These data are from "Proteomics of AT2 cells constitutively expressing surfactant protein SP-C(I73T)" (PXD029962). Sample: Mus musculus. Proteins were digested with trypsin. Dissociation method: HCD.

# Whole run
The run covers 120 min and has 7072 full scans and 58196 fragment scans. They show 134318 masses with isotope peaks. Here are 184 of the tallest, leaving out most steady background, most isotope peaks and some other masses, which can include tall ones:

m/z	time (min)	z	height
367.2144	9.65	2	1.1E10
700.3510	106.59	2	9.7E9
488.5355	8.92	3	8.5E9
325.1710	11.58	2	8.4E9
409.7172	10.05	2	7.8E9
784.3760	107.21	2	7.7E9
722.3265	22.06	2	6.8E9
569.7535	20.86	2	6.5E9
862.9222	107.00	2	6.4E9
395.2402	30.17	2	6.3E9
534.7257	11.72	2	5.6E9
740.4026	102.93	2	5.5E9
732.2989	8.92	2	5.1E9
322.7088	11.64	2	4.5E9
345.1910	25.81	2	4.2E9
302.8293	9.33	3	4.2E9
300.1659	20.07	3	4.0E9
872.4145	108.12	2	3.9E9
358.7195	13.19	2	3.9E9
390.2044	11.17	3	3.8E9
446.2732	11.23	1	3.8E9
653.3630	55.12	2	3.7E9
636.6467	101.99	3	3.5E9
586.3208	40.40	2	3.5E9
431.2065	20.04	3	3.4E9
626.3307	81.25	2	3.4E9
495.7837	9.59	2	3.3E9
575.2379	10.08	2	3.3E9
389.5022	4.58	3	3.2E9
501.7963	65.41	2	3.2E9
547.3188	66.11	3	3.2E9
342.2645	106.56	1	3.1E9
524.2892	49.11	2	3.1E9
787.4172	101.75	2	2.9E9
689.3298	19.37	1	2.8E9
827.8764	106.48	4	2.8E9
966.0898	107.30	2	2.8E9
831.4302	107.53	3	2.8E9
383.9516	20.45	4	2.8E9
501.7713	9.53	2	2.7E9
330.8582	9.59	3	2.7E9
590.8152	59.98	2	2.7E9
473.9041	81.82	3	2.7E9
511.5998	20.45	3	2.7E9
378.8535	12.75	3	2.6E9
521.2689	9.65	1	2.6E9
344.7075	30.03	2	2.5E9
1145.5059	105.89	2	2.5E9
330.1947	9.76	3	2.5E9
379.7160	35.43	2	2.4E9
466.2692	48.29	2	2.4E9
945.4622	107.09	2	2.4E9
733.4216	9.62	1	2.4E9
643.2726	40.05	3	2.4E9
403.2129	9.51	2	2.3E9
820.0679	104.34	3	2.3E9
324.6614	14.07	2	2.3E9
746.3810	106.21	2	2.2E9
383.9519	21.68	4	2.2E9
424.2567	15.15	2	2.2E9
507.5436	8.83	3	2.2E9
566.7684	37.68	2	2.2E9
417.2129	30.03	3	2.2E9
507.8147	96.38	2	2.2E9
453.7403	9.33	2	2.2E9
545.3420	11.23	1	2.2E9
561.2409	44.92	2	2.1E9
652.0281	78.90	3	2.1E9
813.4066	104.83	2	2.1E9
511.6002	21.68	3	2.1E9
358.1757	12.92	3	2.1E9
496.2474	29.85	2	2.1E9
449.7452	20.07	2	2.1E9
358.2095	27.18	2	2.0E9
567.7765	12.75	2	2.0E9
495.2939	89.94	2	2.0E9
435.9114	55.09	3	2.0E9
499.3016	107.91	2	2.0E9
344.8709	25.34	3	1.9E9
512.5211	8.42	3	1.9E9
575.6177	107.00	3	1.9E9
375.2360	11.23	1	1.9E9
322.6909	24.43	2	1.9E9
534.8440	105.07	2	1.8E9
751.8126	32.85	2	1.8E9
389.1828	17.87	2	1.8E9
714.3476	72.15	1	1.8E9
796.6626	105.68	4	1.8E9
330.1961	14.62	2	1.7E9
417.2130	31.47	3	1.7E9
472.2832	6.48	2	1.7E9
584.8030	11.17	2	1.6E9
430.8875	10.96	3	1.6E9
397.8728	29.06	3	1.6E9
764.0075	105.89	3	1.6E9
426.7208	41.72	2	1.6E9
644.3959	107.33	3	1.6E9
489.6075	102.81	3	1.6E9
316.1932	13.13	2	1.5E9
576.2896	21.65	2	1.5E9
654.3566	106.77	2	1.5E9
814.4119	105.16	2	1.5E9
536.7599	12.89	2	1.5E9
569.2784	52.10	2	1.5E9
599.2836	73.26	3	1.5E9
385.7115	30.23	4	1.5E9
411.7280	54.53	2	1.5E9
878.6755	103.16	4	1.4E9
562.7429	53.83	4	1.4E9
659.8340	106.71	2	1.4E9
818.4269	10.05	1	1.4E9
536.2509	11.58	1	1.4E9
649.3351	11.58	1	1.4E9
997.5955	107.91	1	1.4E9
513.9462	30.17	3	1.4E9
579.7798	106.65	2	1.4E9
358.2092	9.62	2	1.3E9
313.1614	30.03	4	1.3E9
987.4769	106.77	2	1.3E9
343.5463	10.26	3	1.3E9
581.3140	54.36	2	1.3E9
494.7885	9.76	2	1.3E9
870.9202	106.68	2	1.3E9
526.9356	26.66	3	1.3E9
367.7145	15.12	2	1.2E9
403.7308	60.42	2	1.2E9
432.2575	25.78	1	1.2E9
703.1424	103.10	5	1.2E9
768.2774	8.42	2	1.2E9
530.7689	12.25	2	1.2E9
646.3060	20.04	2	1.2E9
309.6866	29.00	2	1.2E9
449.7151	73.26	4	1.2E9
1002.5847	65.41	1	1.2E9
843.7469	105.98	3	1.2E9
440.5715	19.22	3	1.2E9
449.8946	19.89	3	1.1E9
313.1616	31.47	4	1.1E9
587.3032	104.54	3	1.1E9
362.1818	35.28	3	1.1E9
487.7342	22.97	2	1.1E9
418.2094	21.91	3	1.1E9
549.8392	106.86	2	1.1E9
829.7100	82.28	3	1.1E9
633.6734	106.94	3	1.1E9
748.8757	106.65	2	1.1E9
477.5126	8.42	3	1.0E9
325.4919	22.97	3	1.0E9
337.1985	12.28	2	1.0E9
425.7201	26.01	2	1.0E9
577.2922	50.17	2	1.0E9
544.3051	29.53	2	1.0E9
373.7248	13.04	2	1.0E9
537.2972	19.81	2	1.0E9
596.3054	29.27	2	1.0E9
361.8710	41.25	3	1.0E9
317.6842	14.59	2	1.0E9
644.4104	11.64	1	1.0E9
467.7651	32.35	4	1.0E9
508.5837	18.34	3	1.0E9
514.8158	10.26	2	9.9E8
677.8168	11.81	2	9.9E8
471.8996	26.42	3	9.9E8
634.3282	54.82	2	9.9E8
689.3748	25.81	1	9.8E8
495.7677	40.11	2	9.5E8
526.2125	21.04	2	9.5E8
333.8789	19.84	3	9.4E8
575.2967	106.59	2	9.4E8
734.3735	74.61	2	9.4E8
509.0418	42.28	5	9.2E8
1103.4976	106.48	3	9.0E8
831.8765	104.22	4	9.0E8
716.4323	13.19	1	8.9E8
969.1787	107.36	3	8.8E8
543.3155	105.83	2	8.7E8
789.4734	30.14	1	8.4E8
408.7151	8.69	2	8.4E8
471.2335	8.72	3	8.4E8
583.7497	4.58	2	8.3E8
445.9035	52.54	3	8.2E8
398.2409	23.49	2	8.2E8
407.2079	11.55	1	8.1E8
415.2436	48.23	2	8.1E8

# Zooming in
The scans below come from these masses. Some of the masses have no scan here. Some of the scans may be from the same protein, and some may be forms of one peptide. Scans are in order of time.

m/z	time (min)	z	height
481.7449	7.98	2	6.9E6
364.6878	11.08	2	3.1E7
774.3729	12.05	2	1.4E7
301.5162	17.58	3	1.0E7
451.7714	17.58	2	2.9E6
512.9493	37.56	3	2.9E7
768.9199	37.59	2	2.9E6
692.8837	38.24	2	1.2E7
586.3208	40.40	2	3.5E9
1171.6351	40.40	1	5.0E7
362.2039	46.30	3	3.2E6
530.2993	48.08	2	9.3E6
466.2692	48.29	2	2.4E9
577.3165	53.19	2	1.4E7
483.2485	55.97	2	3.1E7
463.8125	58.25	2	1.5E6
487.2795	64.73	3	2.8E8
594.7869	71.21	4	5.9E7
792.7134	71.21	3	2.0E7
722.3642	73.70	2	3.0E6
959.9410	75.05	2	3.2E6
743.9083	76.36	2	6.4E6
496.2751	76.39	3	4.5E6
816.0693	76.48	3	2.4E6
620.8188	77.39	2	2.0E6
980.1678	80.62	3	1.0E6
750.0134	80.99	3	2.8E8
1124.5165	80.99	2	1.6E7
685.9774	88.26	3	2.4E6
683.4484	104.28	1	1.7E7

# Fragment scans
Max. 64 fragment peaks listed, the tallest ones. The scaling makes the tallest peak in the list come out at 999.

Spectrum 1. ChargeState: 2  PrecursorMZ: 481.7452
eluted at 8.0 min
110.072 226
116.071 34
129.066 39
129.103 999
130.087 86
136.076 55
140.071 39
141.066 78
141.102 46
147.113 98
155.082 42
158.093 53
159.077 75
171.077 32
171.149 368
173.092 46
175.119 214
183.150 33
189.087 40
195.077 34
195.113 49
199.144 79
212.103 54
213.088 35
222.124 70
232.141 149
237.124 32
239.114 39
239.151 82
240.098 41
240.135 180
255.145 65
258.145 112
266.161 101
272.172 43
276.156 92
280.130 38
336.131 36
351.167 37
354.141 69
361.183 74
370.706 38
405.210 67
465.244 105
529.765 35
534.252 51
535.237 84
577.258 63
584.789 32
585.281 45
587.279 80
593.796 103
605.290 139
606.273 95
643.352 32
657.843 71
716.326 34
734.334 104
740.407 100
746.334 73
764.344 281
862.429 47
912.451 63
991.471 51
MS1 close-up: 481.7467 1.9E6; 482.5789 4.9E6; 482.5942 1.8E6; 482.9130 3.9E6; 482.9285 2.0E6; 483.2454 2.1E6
Peptide: VVGTAGSDEK
Chance of being right: 0.99
Other possibilities: n/a
Protein: Prostaglandin reductase 1 (Ptgr1, Q91YR9)
Annotation:
  129.10 y1-H2O
  130.09 y1-NH3
  147.11 y1
  171.15 a2
  199.14 b2
  258.15 y2-H2O
  276.16 y2
  535.24 y5
  606.27 y6
  746.33 y8-H2O
  764.34 y8
Probable co-eluting peptide: QKVVEKEAETER (3+, m/z 482.59): y1 175.12, y3 405.21, y4 534.25, y5 605.29, y6 734.33, y7 862.43, y8 991.47

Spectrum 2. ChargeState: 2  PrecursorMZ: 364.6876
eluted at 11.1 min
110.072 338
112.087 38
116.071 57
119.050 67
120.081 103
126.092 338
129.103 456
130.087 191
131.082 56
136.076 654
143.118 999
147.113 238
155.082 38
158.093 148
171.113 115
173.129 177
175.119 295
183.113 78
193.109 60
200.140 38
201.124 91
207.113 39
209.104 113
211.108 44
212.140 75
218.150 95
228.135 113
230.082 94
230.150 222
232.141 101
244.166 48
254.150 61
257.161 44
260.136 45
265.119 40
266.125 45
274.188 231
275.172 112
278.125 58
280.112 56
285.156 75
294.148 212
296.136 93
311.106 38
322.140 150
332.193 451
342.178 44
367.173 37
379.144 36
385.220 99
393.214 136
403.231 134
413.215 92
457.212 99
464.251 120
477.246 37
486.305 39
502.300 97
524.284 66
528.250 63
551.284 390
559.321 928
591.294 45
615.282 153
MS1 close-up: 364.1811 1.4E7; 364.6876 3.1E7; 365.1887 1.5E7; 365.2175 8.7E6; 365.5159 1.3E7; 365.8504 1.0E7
Peptide: no reliable match

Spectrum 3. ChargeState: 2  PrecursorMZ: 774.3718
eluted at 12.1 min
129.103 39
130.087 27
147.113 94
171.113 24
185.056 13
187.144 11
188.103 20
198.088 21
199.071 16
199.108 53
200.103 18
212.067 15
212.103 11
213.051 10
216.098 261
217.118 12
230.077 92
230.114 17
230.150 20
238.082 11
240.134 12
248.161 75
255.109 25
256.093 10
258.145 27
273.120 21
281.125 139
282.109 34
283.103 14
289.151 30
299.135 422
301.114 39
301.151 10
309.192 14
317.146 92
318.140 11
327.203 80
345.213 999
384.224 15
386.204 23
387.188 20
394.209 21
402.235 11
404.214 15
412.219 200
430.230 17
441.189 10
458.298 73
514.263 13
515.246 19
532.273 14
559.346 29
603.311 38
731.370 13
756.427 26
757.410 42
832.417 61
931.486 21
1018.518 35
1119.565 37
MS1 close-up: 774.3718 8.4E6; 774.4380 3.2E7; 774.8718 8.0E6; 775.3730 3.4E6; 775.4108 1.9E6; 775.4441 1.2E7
Peptide: DNAQTSVTQAQQEK
Chance of being right: 0.99
Other possibilities: n/a
Protein: Nuclear mitotic apparatus protein 1 (Numa1, E9Q7G0)
Annotation:
  129.10 y1-H2O
  130.09 y1-NH3
  147.11 y1
  212.07 b2-H2O
  213.05 b2-NH3
  230.08 b2
  258.15 y2-H2O
  273.12 a3
  283.10 b3-H2O
  301.11 b3
  386.20 y3-H2O
  387.19 y3-NH3
  404.21 y3
  514.26 y4-H2O
  515.25 y4-NH3
  532.27 y4
  603.31 y5
  731.37 y6
  832.42 y7
  931.49 y8
  1018.52 y9
  1119.57 y10

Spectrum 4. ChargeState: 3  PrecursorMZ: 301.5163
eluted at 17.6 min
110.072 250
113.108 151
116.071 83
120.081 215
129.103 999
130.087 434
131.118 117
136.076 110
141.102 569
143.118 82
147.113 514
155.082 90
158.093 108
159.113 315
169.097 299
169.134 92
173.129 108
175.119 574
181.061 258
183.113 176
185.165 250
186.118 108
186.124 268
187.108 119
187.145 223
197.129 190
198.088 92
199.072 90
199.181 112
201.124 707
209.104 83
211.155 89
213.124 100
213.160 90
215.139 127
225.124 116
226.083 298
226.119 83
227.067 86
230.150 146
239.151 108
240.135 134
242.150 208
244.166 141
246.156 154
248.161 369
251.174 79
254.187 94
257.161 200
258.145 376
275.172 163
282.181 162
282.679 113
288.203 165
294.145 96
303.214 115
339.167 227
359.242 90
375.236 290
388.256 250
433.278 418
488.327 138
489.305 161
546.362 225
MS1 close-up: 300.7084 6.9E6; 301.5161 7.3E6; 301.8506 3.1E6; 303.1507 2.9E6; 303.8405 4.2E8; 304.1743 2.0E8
Peptide: QATTIIAGK
Chance of being right: 0.85
Other possibilities: n/a
Protein: Single-stranded DNA-binding protein, mitochondrial (Ssbp1, Q9CYR0)
Annotation:
  129.10 y1-H2O
  130.09 y1-NH3
  147.11 y1
  186.12 y4-NH3++
  186.12 y2-H2O
  187.11 y2-NH3
  251.17 y5++
  257.16 y3-H2O
  258.15 y3-NH3
  275.17 y3
  388.26 y4

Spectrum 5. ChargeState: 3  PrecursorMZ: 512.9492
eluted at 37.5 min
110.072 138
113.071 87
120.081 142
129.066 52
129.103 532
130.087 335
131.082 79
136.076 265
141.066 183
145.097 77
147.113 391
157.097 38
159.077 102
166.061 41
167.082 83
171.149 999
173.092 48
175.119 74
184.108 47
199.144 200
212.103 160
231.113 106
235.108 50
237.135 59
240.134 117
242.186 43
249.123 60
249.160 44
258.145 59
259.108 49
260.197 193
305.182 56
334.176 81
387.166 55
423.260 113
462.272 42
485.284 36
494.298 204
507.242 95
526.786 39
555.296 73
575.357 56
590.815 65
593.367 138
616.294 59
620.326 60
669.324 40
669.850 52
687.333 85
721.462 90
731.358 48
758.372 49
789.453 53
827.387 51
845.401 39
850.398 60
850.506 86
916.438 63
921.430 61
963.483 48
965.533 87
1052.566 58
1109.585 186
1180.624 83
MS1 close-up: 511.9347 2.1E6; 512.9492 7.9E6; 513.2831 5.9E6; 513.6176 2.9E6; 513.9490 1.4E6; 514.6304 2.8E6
Relative to scan 1, this peptide measures about 574.35 Da heavier. Shared peaks include scan 1's b2 and y1. Moved by the same mass: that scan's y2 to 850.51 (y7 here), y5 to 1109.59 (y10 here), y6 to 1180.62 (y11 here).
Peptide: VVGTAGSDEKVAYLK
Chance of being right: 0.99
Other possibilities: n/a
Protein: Prostaglandin reductase 1 (Ptgr1, Q91YR9)
Annotation:
  129.07 int AG
  129.10 y1-H2O
  130.09 y1-NH3
  131.08 int GT-CO
  136.08 imm(Y)
  141.07 int GT-H2O
  145.10 int TA-CO
  147.11 y1
  157.10 int VG
  159.08 int GT
  171.15 a2
  173.09 int TA
  199.14 b2
  235.11 int AY
  240.13 int EK-H2O
  242.19 y2-H2O
  258.15 int EK
  260.20 y2
  334.18 int VAY
  423.26 y3
  462.27 int KVAY
  494.30 y4
  526.79 y9++
  555.30 y10++
  590.82 y11++
  593.37 y5
  669.32 b8-H2O
  669.85 y13++
  687.33 b8
  721.46 y6
  850.51 y7
  965.53 y8
  1052.57 y9
  1109.59 y10
  1180.62 y11

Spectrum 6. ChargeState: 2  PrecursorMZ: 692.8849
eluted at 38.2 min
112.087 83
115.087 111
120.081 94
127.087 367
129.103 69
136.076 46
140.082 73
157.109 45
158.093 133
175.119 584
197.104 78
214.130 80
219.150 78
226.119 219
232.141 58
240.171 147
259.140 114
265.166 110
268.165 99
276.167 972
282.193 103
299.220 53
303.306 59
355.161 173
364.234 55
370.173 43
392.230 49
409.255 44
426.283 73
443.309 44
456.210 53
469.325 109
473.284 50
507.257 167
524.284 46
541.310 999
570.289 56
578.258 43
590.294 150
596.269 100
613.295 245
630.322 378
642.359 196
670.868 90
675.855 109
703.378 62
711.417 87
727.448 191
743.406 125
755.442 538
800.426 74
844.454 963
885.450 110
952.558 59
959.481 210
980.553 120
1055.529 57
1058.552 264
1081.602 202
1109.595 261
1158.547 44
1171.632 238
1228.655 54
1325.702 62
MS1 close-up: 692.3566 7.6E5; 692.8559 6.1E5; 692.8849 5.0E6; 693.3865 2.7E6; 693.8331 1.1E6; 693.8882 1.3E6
Peptide: [+57.0215]-RLVDTLPQETR
Chance of being right: 0.90
Other possibilities: n/a
Protein: Uteroglobin (Scgb1a1, Q06318)
Annotation:
  112.09 imm(R-NH3)
  157.11 y1-H2O
  158.09 y1-NH3
  175.12 y1
  214.13 b1
  226.12 int PQ
  259.14 y2-NH3
  276.17 y2
  299.22 a2
  355.16 int PQE
  409.26 b3-NH3
  426.28 b3
  456.21 int PQET
  524.28 b4-NH3
  541.31 b4
  613.30 y5-NH3
  630.32 y5
  642.36 b5
  727.45 a6
  743.41 y6
  755.44 b6
  844.45 y7
  952.56 a8
  959.48 y8
  980.55 b8
  1058.55 y9
  1081.60 a9
  1109.60 b9
  1171.63 y10

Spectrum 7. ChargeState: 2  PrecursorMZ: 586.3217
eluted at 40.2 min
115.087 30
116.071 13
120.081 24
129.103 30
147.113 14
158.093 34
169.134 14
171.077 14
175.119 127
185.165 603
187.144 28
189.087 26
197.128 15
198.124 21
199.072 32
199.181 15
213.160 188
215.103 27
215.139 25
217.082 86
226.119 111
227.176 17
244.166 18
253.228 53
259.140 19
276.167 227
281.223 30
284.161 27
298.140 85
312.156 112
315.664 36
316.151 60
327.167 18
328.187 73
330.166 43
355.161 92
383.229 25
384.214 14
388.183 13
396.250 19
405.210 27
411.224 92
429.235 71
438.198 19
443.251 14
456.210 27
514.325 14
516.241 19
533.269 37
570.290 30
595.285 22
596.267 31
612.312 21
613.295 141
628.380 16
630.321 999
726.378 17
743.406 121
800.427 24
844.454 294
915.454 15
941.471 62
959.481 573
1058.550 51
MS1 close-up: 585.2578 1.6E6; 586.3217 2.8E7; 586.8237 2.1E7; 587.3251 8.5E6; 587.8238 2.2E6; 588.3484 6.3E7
Relative to scan 6, the neutral mass is about 213.13 Da lighter. The peaks in common include scan 6's y1, y2, y5, y6, y7, y8 and y9. Shifted by that mass: scan 6's b3 to 213.16 (b2 here), b4 to 328.19 (b3 here), b5 to 429.24 (b4 here).
Peptide: LVDTLPQETR
Chance of being right: 0.99
Other possibilities: n/a
Protein: Uteroglobin (Scgb1a1, Q06318)
Annotation:
  158.09 y1-NH3
  175.12 y1
  185.17 a2
  187.14 int TL-CO
  189.09 int DT-CO
  197.13 int TL-H2O
  198.12 int PQ-CO
  199.07 int DT-H2O
  213.16 b2
  215.10 int VD
  215.14 int TL
  217.08 int DT
  226.12 int PQ
  259.14 y2-NH3
  276.17 y2
  298.14 int VDT-H2O
  312.16 int DTL-H2O
  315.66 y5++
  316.15 int VDT
  328.19 b3
  330.17 int DTL
  355.16 int PQE
  388.18 y3-NH3
  405.21 y3
  411.22 b4-H2O
  429.24 b4
  456.21 int PQET
  516.24 y4-NH3
  533.27 y4
  612.31 y5-H2O
  613.30 y5-NH3
  630.32 y5
  726.38 y6-NH3
  743.41 y6
  844.45 y7
  941.47 y8-H2O
  959.48 y8
  1058.55 y9

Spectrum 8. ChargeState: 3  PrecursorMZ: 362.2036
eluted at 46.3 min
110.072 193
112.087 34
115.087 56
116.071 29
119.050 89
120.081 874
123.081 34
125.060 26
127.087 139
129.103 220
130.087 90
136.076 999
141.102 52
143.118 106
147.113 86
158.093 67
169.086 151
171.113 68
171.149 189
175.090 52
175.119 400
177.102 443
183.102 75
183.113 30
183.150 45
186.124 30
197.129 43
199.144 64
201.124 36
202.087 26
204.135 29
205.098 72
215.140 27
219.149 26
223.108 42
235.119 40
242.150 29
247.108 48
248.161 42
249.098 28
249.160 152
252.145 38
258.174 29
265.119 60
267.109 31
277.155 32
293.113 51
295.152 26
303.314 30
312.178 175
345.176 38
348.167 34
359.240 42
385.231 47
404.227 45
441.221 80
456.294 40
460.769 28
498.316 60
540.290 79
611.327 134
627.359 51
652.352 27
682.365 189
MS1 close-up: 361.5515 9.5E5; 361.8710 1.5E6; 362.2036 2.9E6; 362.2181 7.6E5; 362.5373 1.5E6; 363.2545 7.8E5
Peptide: GFVVAAVEHR
Chance of being right: 0.99
Other possibilities: n/a
Protein: Platelet-activating factor acetylhydrolase 2, cytoplasmic (Pafah2, Q8VDG7)
Annotation:
  110.07 imm(H)
  112.09 imm(R-NH3)
  120.08 imm(F)
  143.12 int VA-CO
  158.09 y1-NH3
  171.11 int VA
  171.15 int VV-CO
  175.12 y1
  177.10 a2
  199.14 int VV
  205.10 b2
  242.15 int VAA
  249.10 int EH-H2O
  267.11 int EH
  295.15 y2-NH3
  312.18 y2
  441.22 y3
  540.29 y4
  611.33 y5
  682.37 y6

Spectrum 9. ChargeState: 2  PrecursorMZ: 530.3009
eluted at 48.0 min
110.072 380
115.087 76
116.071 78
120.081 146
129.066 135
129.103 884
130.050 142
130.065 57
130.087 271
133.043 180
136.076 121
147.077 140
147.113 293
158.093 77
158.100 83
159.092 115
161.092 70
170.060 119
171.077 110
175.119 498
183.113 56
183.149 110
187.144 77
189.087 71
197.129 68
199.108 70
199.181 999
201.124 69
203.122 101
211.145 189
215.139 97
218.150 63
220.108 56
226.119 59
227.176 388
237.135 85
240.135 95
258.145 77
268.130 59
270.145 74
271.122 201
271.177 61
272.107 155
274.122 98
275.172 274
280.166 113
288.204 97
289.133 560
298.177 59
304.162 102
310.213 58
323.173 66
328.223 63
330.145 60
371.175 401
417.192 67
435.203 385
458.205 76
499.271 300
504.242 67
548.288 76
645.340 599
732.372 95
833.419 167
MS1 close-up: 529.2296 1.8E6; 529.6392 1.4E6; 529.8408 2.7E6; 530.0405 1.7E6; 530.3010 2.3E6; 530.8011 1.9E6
Peptide: ILTSPLC[+57.0215]KQ
Chance of being right: 0.99
Other possibilities: n/a
Protein: Uteroglobin (Scgb1a1, Q06318)
Annotation:
  129.07 y1-H2O
  130.05 y1-NH3
  133.04 imm(C(cam))
  147.08 y1
  199.18 a2
  227.18 b2
  258.15 y2-NH3
  275.17 y2
  280.17 int SPL-H2O
  298.18 int SPL
  310.21 b3-H2O
  323.17 y5++
  328.22 b3
  371.18 int PLC[+57.0215]
  417.19 y3-H2O
  435.20 y3
  458.21 int SPLC[+57.0215]
  499.27 int PLC[+57.0215]K
  548.29 y4
  645.34 y5
  732.37 y6
  833.42 y7

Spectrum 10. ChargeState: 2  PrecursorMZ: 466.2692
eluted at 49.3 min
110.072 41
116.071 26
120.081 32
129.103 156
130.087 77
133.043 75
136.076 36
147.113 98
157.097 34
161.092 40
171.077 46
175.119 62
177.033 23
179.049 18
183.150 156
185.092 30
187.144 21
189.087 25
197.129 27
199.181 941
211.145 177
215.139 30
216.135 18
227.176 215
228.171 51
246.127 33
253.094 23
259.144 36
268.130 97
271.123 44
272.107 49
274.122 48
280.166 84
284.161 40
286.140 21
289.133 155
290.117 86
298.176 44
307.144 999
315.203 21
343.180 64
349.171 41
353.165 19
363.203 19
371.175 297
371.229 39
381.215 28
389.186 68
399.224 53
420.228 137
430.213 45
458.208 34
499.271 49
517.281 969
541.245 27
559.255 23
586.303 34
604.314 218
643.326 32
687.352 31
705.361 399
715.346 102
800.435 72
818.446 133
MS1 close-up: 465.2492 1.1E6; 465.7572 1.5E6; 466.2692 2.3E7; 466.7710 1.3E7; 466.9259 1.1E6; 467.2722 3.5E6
Against scan 9, this peptide measures about 128.06 Da lighter. Shared peaks include that scan's b2. Moved by the same mass, divided by the ion's charge: scan 9's y2 to 147.11 (y1 here), y3 to 307.14 (y2 here), y4 to 420.23 (y3 here), y5 to 517.28 (y4 here), y5++ to 259.14 (y4++ here).
Peptide: ILTSPLC[+57.0215]K
Chance of being right: 0.99
Other possibilities: n/a
Protein: Uteroglobin (Scgb1a1, Q06318)
Annotation:
  129.10 y1-H2O
  130.09 y1-NH3
  133.04 imm(C(cam))
  147.11 y1
  157.10 int SP-CO
  161.09 int TS-CO
  171.08 int TS-H2O
  183.15 int PL-CO
  185.09 int SP
  187.14 int LT-CO
  189.09 int TS
  197.13 int LT-H2O
  199.18 a2
  211.15 int PL
  215.14 int LT
  227.18 b2
  246.13 int LC[+57.0215]-CO
  259.14 y4++
  268.13 int TSP-H2O
  274.12 int LC[+57.0215]
  280.17 int SPL-H2O
  286.14 int TSP
  289.13 y2-H2O
  290.12 y2-NH3
  298.18 int SPL
  307.14 y2
  371.18 int PLC[+57.0215]
  399.22 int LTSP
  420.23 y3
  458.21 int SPLC[+57.0215]
  499.27 y4-H2O
  517.28 y4
  586.30 y5-H2O
  604.31 y5
  687.35 y6-H2O
  705.36 y6
  800.44 y7-H2O
  818.45 y7

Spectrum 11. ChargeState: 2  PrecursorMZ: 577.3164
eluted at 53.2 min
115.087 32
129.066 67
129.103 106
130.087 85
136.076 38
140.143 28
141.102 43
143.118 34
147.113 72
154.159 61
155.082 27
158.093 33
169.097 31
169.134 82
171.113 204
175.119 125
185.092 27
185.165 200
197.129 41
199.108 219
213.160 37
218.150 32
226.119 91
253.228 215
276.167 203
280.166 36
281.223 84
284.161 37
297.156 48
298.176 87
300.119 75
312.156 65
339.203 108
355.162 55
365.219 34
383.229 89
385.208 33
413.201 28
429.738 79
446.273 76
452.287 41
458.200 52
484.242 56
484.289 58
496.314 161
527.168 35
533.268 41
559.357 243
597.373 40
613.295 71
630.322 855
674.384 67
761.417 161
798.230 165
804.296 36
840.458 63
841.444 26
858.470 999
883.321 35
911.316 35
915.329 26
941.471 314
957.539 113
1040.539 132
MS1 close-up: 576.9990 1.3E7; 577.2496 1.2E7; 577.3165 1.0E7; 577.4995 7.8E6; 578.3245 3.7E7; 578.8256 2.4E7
Against scan 7, this peptide measures about 18.01 Da lighter. Shared peaks include that scan's b2, y1, y2, y4 and y5. Moved by the same mass: that scan's y8 to 941.47, y9 to 1040.54.
Peptide: LVDT[-18.0106]LPQETR
Chance of being right: 0.55
Other possibilities: LVD[-18.0106]TLPQETR (prob. 0.30)
Protein: Uteroglobin (Scgb1a1, Q06318)
Annotation (first sequence):
  158.09 y1-NH3
  175.12 y1
  185.17 a2
  213.16 b2
  276.17 y2
  312.16 int DT[-18.0106]L
  339.20 int LPQ
  355.16 int PQE
  533.27 y4
  613.30 y5-NH3
  630.32 y5
  941.47 y8
  1040.54 y9

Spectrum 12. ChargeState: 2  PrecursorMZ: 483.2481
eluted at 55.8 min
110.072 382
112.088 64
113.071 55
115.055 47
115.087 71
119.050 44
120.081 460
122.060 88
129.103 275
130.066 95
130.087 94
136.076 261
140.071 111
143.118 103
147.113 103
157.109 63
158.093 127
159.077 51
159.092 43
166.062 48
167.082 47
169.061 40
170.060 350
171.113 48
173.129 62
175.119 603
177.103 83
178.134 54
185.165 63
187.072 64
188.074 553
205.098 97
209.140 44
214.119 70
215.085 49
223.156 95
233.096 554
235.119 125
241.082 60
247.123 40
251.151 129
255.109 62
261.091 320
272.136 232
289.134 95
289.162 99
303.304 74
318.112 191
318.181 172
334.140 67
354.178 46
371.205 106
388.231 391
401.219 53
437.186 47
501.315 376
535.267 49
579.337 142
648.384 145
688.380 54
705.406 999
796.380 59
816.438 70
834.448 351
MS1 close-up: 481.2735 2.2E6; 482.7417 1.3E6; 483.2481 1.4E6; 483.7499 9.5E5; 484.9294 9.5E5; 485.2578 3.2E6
Peptide: MEGFIVNR
Chance of being right: 0.99
Other possibilities: n/a
Protein: Prostaglandin reductase 1 (Ptgr1, Q91YR9)
Annotation:
  112.09 imm(R-NH3)
  120.08 imm(F)
  157.11 y1-H2O
  158.09 y1-NH3
  159.08 int EG-CO
  169.06 int EG-H2O
  175.12 y1
  177.10 int GF-CO
  187.07 int EG
  205.10 int GF
  214.12 int VN
  233.10 a2
  261.09 b2
  272.14 y2-NH3
  289.16 y2
  318.11 b3
  318.18 int GFI
  334.14 int EGF
  371.21 y3-NH3
  388.23 y3
  501.32 y4
  648.38 y5
  688.38 y6-NH3
  705.41 y6
  816.44 y7-H2O
  834.45 y7

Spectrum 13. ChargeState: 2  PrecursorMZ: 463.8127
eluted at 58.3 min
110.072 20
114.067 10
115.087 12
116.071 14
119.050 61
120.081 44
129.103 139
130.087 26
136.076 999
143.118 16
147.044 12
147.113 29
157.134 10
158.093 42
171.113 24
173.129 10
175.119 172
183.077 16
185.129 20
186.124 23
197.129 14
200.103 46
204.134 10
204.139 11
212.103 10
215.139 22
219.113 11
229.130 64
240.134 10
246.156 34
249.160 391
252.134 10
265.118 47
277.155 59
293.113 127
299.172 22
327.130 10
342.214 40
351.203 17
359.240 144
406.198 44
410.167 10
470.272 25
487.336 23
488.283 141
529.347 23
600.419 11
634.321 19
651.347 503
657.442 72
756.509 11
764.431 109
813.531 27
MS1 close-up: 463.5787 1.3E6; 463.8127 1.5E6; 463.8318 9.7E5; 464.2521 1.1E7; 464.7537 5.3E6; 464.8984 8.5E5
Peptide: LGVGLALRK
Chance of being right: 0.90
Other possibilities: n/a
Protein: Fatty acid-binding protein 5 (Fabp5, Q05816)
Annotation:
  129.10 y1-H2O
  130.09 y1-NH3
  143.12 a2
  147.11 y1
  171.11 b2
  487.34 y4
  600.42 y5
  657.44 y6
  756.51 y7
  813.53 y8

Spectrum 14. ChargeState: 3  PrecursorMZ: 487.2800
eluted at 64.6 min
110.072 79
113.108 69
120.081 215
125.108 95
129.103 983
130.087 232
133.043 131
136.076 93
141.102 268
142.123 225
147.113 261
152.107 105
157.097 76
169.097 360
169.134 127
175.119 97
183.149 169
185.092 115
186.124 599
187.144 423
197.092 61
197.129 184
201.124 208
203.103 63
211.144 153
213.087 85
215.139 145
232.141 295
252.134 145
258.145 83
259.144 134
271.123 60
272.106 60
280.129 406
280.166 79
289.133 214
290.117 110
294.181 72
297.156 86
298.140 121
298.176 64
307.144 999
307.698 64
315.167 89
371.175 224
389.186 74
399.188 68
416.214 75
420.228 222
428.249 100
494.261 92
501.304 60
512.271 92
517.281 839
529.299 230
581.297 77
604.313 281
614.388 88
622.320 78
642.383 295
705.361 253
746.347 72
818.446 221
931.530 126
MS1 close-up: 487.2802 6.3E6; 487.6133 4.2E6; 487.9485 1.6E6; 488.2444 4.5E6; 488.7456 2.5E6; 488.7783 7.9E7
Relative to scan 10, this peptide measures about 528.29 Da heavier. Shared peaks include scan 10's y1, y2, y3, y4, y4++, y5, y6 and y7.
Peptide: LTEK[+57.0215]ILTSPLC[+57.0215]K
Chance of being right: 0.65
Other possibilities: LTE[+57.0215]KILTSPLC[+57.0215]K (prob. 0.05)
Protein: Uteroglobin (Scgb1a1, Q06318), if the peptide is right
Annotation (first sequence):
  129.10 y1-H2O
  130.09 y1-NH3
  133.04 imm(C(cam))
  147.11 y1
  157.10 int SP-CO
  183.15 int PL-CO
  185.09 int SP
  187.14 a2
  197.13 b2-H2O
  211.14 int PL
  215.14 b2
  259.14 y4++
  280.17 int SPL-H2O
  289.13 y2-H2O
  290.12 y2-NH3
  297.16 int EK[+57.0215]-H2O
  298.18 int SPL
  307.14 y2
  315.17 int EK[+57.0215]
  371.18 int PLC[+57.0215]
  416.21 int TEK[+57.0215]
  420.23 y3
  428.25 int EK[+57.0215]I
  501.30 a4
  512.27 b4-NH3
  517.28 y4
  529.30 b4
  604.31 y5
  614.39 a5
  642.38 b5
  705.36 y6
  818.45 y7
  931.53 y8

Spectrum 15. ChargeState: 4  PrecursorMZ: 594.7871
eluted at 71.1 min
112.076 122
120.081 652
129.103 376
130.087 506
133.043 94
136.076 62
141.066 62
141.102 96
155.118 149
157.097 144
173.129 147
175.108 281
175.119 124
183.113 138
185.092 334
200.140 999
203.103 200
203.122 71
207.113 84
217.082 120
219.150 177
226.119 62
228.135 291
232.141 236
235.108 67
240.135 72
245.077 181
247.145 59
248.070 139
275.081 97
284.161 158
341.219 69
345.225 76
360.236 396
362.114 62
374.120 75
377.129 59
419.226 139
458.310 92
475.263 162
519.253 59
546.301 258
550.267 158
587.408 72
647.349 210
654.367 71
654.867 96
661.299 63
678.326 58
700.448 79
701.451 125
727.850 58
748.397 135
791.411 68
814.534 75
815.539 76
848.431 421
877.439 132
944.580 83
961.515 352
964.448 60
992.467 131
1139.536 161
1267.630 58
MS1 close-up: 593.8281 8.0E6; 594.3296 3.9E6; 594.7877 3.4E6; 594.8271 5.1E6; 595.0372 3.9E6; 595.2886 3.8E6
Peptide: TTVFSC[+57.0215]NLGEKFDETTADGRK
Chance of being right: 0.99
Other possibilities: n/a
Protein: Fatty acid-binding protein 5 (Fabp5, Q05816)
Annotation:
  120.08 imm(F)
  129.10 y1-H2O
  130.09 y1-NH3
  133.04 imm(C(cam))
  175.11 a2
  185.09 b2-H2O
  203.10 b2
  284.16 b3-H2O
  360.24 y3
  362.11 int SC[+57.0215]N
  475.26 y4
  546.30 y5
  647.35 y6
  748.40 y7
  877.44 y8
  964.45 y17++
  992.47 y9
  1139.54 y10
  1267.63 y11

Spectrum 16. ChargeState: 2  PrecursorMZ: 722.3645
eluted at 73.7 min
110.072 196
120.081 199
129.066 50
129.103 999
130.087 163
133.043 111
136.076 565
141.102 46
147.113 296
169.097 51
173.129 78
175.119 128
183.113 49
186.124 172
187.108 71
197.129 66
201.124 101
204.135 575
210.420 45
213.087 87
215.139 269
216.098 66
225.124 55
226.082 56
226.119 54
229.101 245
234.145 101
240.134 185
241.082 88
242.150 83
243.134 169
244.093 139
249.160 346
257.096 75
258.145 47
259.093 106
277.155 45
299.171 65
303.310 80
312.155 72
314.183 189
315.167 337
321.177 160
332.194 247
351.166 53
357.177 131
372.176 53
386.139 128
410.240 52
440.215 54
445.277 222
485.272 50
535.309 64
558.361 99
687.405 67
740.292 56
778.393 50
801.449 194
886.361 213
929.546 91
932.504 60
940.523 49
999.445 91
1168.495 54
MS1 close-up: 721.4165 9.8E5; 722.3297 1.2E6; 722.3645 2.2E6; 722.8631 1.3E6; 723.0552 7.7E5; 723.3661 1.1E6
Peptide: C[+39.9949]LEEKNEILQGK
Chance of being right: 0.75
Other possibilities: n/a
Protein: Nuclear mitotic apparatus protein 1 (Numa1, E9Q7G0), if the peptide is right
Annotation:
  129.10 y1-H2O
  130.09 y1-NH3
  147.11 y1
  186.12 y2-H2O
  187.11 y2-NH3
  204.14 y2
  229.10 a2
  257.10 b2
  299.17 int LQG
  314.18 y3-H2O
  315.17 y3-NH3
  332.19 y3
  357.18 int NEI
  372.18 int LEE
  386.14 b3
  445.28 y4
  485.27 int KNEI
  558.36 y5
  687.41 y6
  740.29 b6-NH3
  801.45 y7
  886.36 b7
  929.55 y8
  999.45 b8

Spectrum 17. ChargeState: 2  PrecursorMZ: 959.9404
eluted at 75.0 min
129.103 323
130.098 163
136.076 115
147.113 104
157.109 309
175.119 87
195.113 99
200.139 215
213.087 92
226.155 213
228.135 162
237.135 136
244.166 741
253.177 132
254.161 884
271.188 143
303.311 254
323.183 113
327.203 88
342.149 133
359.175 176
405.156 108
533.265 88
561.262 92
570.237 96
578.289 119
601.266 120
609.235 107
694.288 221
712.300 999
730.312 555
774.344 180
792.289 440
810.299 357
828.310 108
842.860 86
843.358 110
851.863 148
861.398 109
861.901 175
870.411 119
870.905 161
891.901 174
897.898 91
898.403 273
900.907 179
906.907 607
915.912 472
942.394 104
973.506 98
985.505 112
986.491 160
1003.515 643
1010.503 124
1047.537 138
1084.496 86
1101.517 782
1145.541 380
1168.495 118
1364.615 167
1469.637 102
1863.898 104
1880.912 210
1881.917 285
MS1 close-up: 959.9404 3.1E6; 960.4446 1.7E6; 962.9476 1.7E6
Peptide: unknown

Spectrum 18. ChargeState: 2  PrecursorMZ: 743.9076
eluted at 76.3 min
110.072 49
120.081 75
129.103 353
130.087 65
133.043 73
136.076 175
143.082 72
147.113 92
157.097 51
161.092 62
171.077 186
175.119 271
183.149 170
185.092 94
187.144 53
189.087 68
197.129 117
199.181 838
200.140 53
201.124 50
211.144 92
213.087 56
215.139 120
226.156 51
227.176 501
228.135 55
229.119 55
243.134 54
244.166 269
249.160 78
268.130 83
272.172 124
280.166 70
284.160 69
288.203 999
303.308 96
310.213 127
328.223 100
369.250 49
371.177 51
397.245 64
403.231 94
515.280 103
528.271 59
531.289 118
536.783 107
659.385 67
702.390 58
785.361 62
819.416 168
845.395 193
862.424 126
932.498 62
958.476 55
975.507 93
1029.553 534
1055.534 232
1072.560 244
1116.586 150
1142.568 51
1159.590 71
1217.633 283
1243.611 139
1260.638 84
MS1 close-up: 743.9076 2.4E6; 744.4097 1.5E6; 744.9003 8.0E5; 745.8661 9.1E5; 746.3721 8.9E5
Against scan 9, the neutral mass is about 427.21 Da heavier. Shared peaks include scan 9's b2 and b3. Shifted by that mass, divided by the ion's charge: scan 9's y2 to 702.39 (y5 here), y3 to 862.42 (y6 here), y4 to 975.51 (y7 here), y5 to 1072.56 (y8 here), y5++ to 536.78 (y8++ here).
Peptide: ILTSPLC[+57.0215]K[+43.0058]QDLR
Chance of being right: 0.90
Other possibilities: n/a
Protein: Uteroglobin (Scgb1a1, Q06318)
Annotation:
  133.04 imm(C(cam))
  157.10 int SP-CO
  161.09 int TS-CO
  171.08 int TS-H2O
  175.12 y1
  183.15 int PL-CO
  185.09 int SP
  187.14 int LT-CO
  189.09 int TS
  197.13 int LT-H2O
  199.18 a2
  201.12 int DL-CO
  211.14 int PL
  215.14 int LT
  227.18 b2
  229.12 int DL
  288.20 y2
  310.21 b3-H2O
  328.22 b3
  371.18 int PLC[+57.0215]
  397.25 b4-H2O
  403.23 y3
  528.27 y8-NH3++
  531.29 y4
  536.78 y8++
  702.39 y5
  785.36 int PLC[+57.0215]K[+43.0058]QD
  845.40 y6-NH3
  862.42 y6
  958.48 y7-NH3
  975.51 y7
  1055.53 y8-NH3
  1072.56 y8
  1142.57 y9-NH3
  1159.59 y9
  1243.61 y10-NH3
  1260.64 y10

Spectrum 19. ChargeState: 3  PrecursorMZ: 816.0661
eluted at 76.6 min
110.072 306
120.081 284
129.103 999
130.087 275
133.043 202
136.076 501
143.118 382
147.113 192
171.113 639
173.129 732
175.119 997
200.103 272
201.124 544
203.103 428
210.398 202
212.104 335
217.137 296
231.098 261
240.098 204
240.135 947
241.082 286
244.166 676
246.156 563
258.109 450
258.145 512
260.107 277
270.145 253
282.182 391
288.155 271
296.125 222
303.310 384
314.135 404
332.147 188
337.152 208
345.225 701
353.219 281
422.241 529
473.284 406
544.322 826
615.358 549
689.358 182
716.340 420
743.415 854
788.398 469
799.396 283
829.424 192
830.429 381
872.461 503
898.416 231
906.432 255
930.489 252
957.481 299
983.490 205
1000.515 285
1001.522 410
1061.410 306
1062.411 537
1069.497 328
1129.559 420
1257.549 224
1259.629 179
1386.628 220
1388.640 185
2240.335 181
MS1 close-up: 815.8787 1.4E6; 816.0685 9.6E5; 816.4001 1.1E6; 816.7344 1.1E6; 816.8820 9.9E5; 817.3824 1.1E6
Peptide: KEQAQMLQTMQEQEQAAQGLR
Chance of being right: 0.99
Other possibilities: n/a
Protein: Nuclear mitotic apparatus protein 1 (Numa1, E9Q7G0)
Annotation:
  175.12 y1
  240.14 b2-H2O
  258.15 b2
  345.23 y3
  473.28 y4
  544.32 y5
  615.36 y6
  716.34 b6
  743.42 y7
  829.42 b7
  872.46 y8
  957.48 b8
  983.49 y9-NH3
  1000.52 y9
  1129.56 y10

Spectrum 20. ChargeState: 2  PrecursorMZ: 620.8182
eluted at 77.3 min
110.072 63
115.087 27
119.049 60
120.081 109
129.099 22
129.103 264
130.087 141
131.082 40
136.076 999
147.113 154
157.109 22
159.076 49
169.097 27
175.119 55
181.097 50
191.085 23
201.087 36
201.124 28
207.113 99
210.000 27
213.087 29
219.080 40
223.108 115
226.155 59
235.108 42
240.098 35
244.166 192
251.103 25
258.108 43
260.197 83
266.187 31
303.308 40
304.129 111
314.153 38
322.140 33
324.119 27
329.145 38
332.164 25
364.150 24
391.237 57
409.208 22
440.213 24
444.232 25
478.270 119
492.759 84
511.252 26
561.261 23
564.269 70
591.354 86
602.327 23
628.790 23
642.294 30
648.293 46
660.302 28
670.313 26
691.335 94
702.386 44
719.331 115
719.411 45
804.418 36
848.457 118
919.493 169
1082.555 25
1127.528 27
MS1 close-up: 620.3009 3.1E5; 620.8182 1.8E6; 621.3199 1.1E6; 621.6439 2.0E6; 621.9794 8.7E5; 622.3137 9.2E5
Peptide: ASYAEQLSMLK
Chance of being right: 0.99
Other possibilities: n/a
Protein: Nuclear mitotic apparatus protein 1 (Numa1, E9Q7G0)
Annotation:
  129.10 y1-H2O
  130.09 y1-NH3
  131.08 a2
  136.08 imm(Y)
  147.11 y1
  159.08 b2
  191.09 int SM-CO
  201.09 int AE
  201.12 int LS
  207.11 int YA-CO
  219.08 int SM
  223.11 int SY-CO
  235.11 int YA
  240.10 int EQ-H2O
  251.10 int SY
  258.11 int EQ
  260.20 y2
  304.13 b3-H2O
  314.15 int LSM-H2O
  322.14 b3
  329.15 int AEQ
  332.16 int LSM
  364.15 int YAE
  391.24 y3
  478.27 y4
  591.35 y5
  702.39 y6-NH3
  719.41 y6
  848.46 y7
  919.49 y8
  1082.56 y9

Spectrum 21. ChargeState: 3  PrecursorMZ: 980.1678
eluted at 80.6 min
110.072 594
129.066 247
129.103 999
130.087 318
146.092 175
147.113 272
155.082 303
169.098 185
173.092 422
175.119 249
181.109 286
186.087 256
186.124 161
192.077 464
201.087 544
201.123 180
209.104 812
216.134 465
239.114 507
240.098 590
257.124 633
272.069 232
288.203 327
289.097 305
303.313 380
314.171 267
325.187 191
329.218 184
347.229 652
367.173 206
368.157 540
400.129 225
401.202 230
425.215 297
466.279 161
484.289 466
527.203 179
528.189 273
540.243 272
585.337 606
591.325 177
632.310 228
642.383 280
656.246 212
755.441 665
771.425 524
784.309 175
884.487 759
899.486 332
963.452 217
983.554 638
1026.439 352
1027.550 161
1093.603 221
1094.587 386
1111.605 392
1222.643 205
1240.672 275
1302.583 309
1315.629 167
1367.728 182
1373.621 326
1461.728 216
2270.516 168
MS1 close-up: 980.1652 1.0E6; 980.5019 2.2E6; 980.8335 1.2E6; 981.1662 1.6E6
Peptide: AEISKLEQQC[+57.0215]QQQQQQVEGLTHSLK
Chance of being right: 0.99
Other possibilities: n/a
Protein: Nuclear mitotic apparatus protein 1 (Numa1, E9Q7G0)
Annotation:
  110.07 imm(H)
  129.10 y1-H2O
  130.09 y1-NH3
  147.11 y1
  173.09 a2
  201.09 b2
  201.12 int IS
  216.13 int SK
  239.11 int TH
  257.12 int QQ
  289.10 int QC[+57.0215]
  314.17 b3
  329.22 y3-H2O
  347.23 y3
  401.20 b4
  466.28 y4-H2O
  484.29 y4
  585.34 y5
  642.38 b6
  755.44 y7
  771.43 b7
  884.49 y8
  899.49 b8
  983.55 y9
  1027.55 b9
  1093.60 y10-H2O
  1094.59 y10-NH3
  1111.61 y10
  1222.64 y11-NH3
  1315.63 b11
  1367.73 y12

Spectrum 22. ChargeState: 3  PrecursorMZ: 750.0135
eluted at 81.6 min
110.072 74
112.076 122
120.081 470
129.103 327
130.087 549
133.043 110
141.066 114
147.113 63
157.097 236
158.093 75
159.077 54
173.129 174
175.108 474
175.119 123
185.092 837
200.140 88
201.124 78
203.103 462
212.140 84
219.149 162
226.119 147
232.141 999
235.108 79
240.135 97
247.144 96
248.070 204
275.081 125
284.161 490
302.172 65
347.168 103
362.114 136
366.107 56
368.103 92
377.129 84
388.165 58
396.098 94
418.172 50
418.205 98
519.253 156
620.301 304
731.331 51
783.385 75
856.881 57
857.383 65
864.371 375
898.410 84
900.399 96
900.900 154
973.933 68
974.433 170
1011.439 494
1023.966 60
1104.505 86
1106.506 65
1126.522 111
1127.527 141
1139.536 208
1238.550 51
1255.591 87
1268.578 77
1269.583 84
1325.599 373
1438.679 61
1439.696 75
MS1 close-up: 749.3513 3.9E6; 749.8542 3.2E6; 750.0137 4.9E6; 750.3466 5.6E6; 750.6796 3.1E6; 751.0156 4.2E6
Compared with scan 15, the neutral mass is about 128.10 Da lighter. Recurring here: scan 15's b2. Moved by the same mass: that scan's y3 to 232.14 (y2 here), y4 to 347.17 (y3 here), y5 to 418.21 (y4 here), y6 to 519.25 (y5 here), y7 to 620.30 (y6 here).
Peptide: TTVFSC[+57.0215]NLGEKFDETTADGR
Chance of being right: 0.99
Other possibilities: n/a
Protein: Fatty acid-binding protein 5 (Fabp5, Q05816)
Annotation:
  120.08 imm(F)
  133.04 imm(C(cam))
  158.09 y1-NH3
  173.13 int TV-CO
  175.11 a2
  175.12 y1
  185.09 b2-H2O
  201.12 int TV
  203.10 b2
  219.15 int VF-CO
  232.14 y2
  235.11 int FS
  247.14 int VF
  248.07 int SC[+57.0215]
  275.08 int C[+57.0215]N
  284.16 b3-H2O
  302.17 b3
  347.17 y3
  362.11 int SC[+57.0215]N
  388.17 int C[+57.0215]NL
  418.21 y4
  519.25 y5
  620.30 y6
  731.33 y7-H2O
  856.88 y15++
  857.38 y15++ isotope
  864.37 y8
  900.40 y16++
  900.90 y16++ isotope
  973.93 y17++
  1011.44 y9
  1139.54 y10
  1268.58 y11
  1269.58 y11 isotope
  1325.60 y12
  1438.68 y13

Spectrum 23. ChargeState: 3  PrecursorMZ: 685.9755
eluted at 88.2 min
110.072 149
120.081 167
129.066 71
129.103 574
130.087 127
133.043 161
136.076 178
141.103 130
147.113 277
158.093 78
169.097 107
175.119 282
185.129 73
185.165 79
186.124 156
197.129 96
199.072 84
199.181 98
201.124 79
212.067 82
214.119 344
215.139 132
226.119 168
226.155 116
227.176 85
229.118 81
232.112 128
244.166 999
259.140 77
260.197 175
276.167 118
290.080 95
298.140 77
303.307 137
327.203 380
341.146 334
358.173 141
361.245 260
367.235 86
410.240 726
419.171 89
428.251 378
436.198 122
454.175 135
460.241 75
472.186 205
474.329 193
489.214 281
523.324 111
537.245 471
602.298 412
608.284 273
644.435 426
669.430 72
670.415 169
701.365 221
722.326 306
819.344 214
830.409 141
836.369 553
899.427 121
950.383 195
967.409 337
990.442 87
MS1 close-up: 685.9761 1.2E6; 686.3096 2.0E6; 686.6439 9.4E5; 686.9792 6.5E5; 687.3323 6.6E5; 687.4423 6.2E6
Peptide: [+57.0215]-DGKMIVEC[+57.0215]VMNNATC[+57.0215]TR
Chance of being right: 0.55
Other possibilities: DGK[+57.0215]MIVEC[+57.0215]VMNNATC[+57.0215]TR (prob. 0.15)
Protein: Fatty acid-binding protein 5 (Fabp5, Q05816), if the peptide is right
Annotation (first sequence):
  133.04 imm(C(cam))
  158.09 y1-NH3
  175.12 y1
  212.07 b2-H2O
  259.14 y2-NH3
  276.17 y2
  341.15 b3-NH3
  358.17 b3
  419.17 y3-NH3
  436.20 y3
  472.19 b4-NH3
  489.21 b4
  537.25 y4
  602.30 b5
  608.28 y5
  701.37 b6
  722.33 y6
  819.34 y7-NH3
  830.41 b7
  836.37 y7
  950.38 y8-NH3
  967.41 y8
  990.44 b8

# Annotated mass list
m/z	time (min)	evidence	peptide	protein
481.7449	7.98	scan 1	VVGTAGSDEK	Ptgr1
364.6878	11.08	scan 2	unknown	-
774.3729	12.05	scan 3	DNAQTSVTQAQQEK	Numa1
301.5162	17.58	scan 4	QATTIIAGK	Ssbp1
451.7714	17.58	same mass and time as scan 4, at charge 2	QATTIIAGK	Ssbp1
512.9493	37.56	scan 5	VVGTAGSDEKVAYLK	Ptgr1
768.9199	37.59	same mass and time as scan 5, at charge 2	VVGTAGSDEKVAYLK	Ptgr1
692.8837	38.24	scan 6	[+57.0215]-RLVDTLPQETR	Scgb1a1
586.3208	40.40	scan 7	LVDTLPQETR	Scgb1a1
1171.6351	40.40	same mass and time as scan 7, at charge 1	LVDTLPQETR	Scgb1a1
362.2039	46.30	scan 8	GFVVAAVEHR	Pafah2
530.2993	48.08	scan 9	ILTSPLC[+57.0215]KQ	Scgb1a1
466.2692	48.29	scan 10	ILTSPLC[+57.0215]K	Scgb1a1
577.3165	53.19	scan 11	LVDT[-18.0106]LPQETR (site uncertain)	Scgb1a1
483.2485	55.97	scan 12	MEGFIVNR	Ptgr1
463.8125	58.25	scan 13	LGVGLALRK	Fabp5
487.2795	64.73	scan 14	LTEK[+57.0215]ILTSPLC[+57.0215]K (uncertain)	Scgb1a1, if the peptide is right
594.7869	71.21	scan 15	TTVFSC[+57.0215]NLGEKFDETTADGRK	Fabp5
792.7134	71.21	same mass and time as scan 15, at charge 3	TTVFSC[+57.0215]NLGEKFDETTADGRK	Fabp5
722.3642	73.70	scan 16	C[+39.9949]LEEKNEILQGK (uncertain)	Numa1, if the peptide is right
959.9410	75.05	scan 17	unknown	-
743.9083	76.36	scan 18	ILTSPLC[+57.0215]K[+43.0058]QDLR	Scgb1a1
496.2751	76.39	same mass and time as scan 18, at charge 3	ILTSPLC[+57.0215]K[+43.0058]QDLR	Scgb1a1
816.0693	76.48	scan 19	KEQAQMLQTMQEQEQAAQGLR	Numa1
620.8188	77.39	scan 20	ASYAEQLSMLK	Numa1
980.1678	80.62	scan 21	AEISKLEQQC[+57.0215]QQQQQQVEGLTHSLK	Numa1
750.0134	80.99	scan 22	TTVFSC[+57.0215]NLGEKFDETTADGR	Fabp5
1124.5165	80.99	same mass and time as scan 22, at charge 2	TTVFSC[+57.0215]NLGEKFDETTADGR	Fabp5
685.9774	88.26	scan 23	[+57.0215]-DGKMIVEC[+57.0215]VMNNATC[+57.0215]TR (uncertain)	Fabp5, if the peptide is right
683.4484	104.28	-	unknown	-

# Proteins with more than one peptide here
- Scans 1, 5 and 12: 3 peptides of Prostaglandin reductase 1 (Ptgr1, Q91YR9). These scans cover residues 169-183 and 267-274 of its 329 residues.
- Scans 3, 19, 20 and 21: 4 peptides of Nuclear mitotic apparatus protein 1 (Numa1, E9Q7G0). These scans cover residues 524-544, 626-639, 1123-1147 and 1427-1437 of its 2094 residues. Scan 16 may belong here too.
- Scans 6, 7, 9, 10, 11 and 18: 5 peptides of Uteroglobin (Scgb1a1, Q06318). These scans cover residues 64-74 and 84-95 of its 96 residues. Scan 14 may belong here too.
- Scans 13, 15 and 22: 3 peptides of Fatty acid-binding protein 5 (Fabp5, Q05816). These scans cover residues 26-34 and 62-82 of its 135 residues. Scan 23 may belong here too.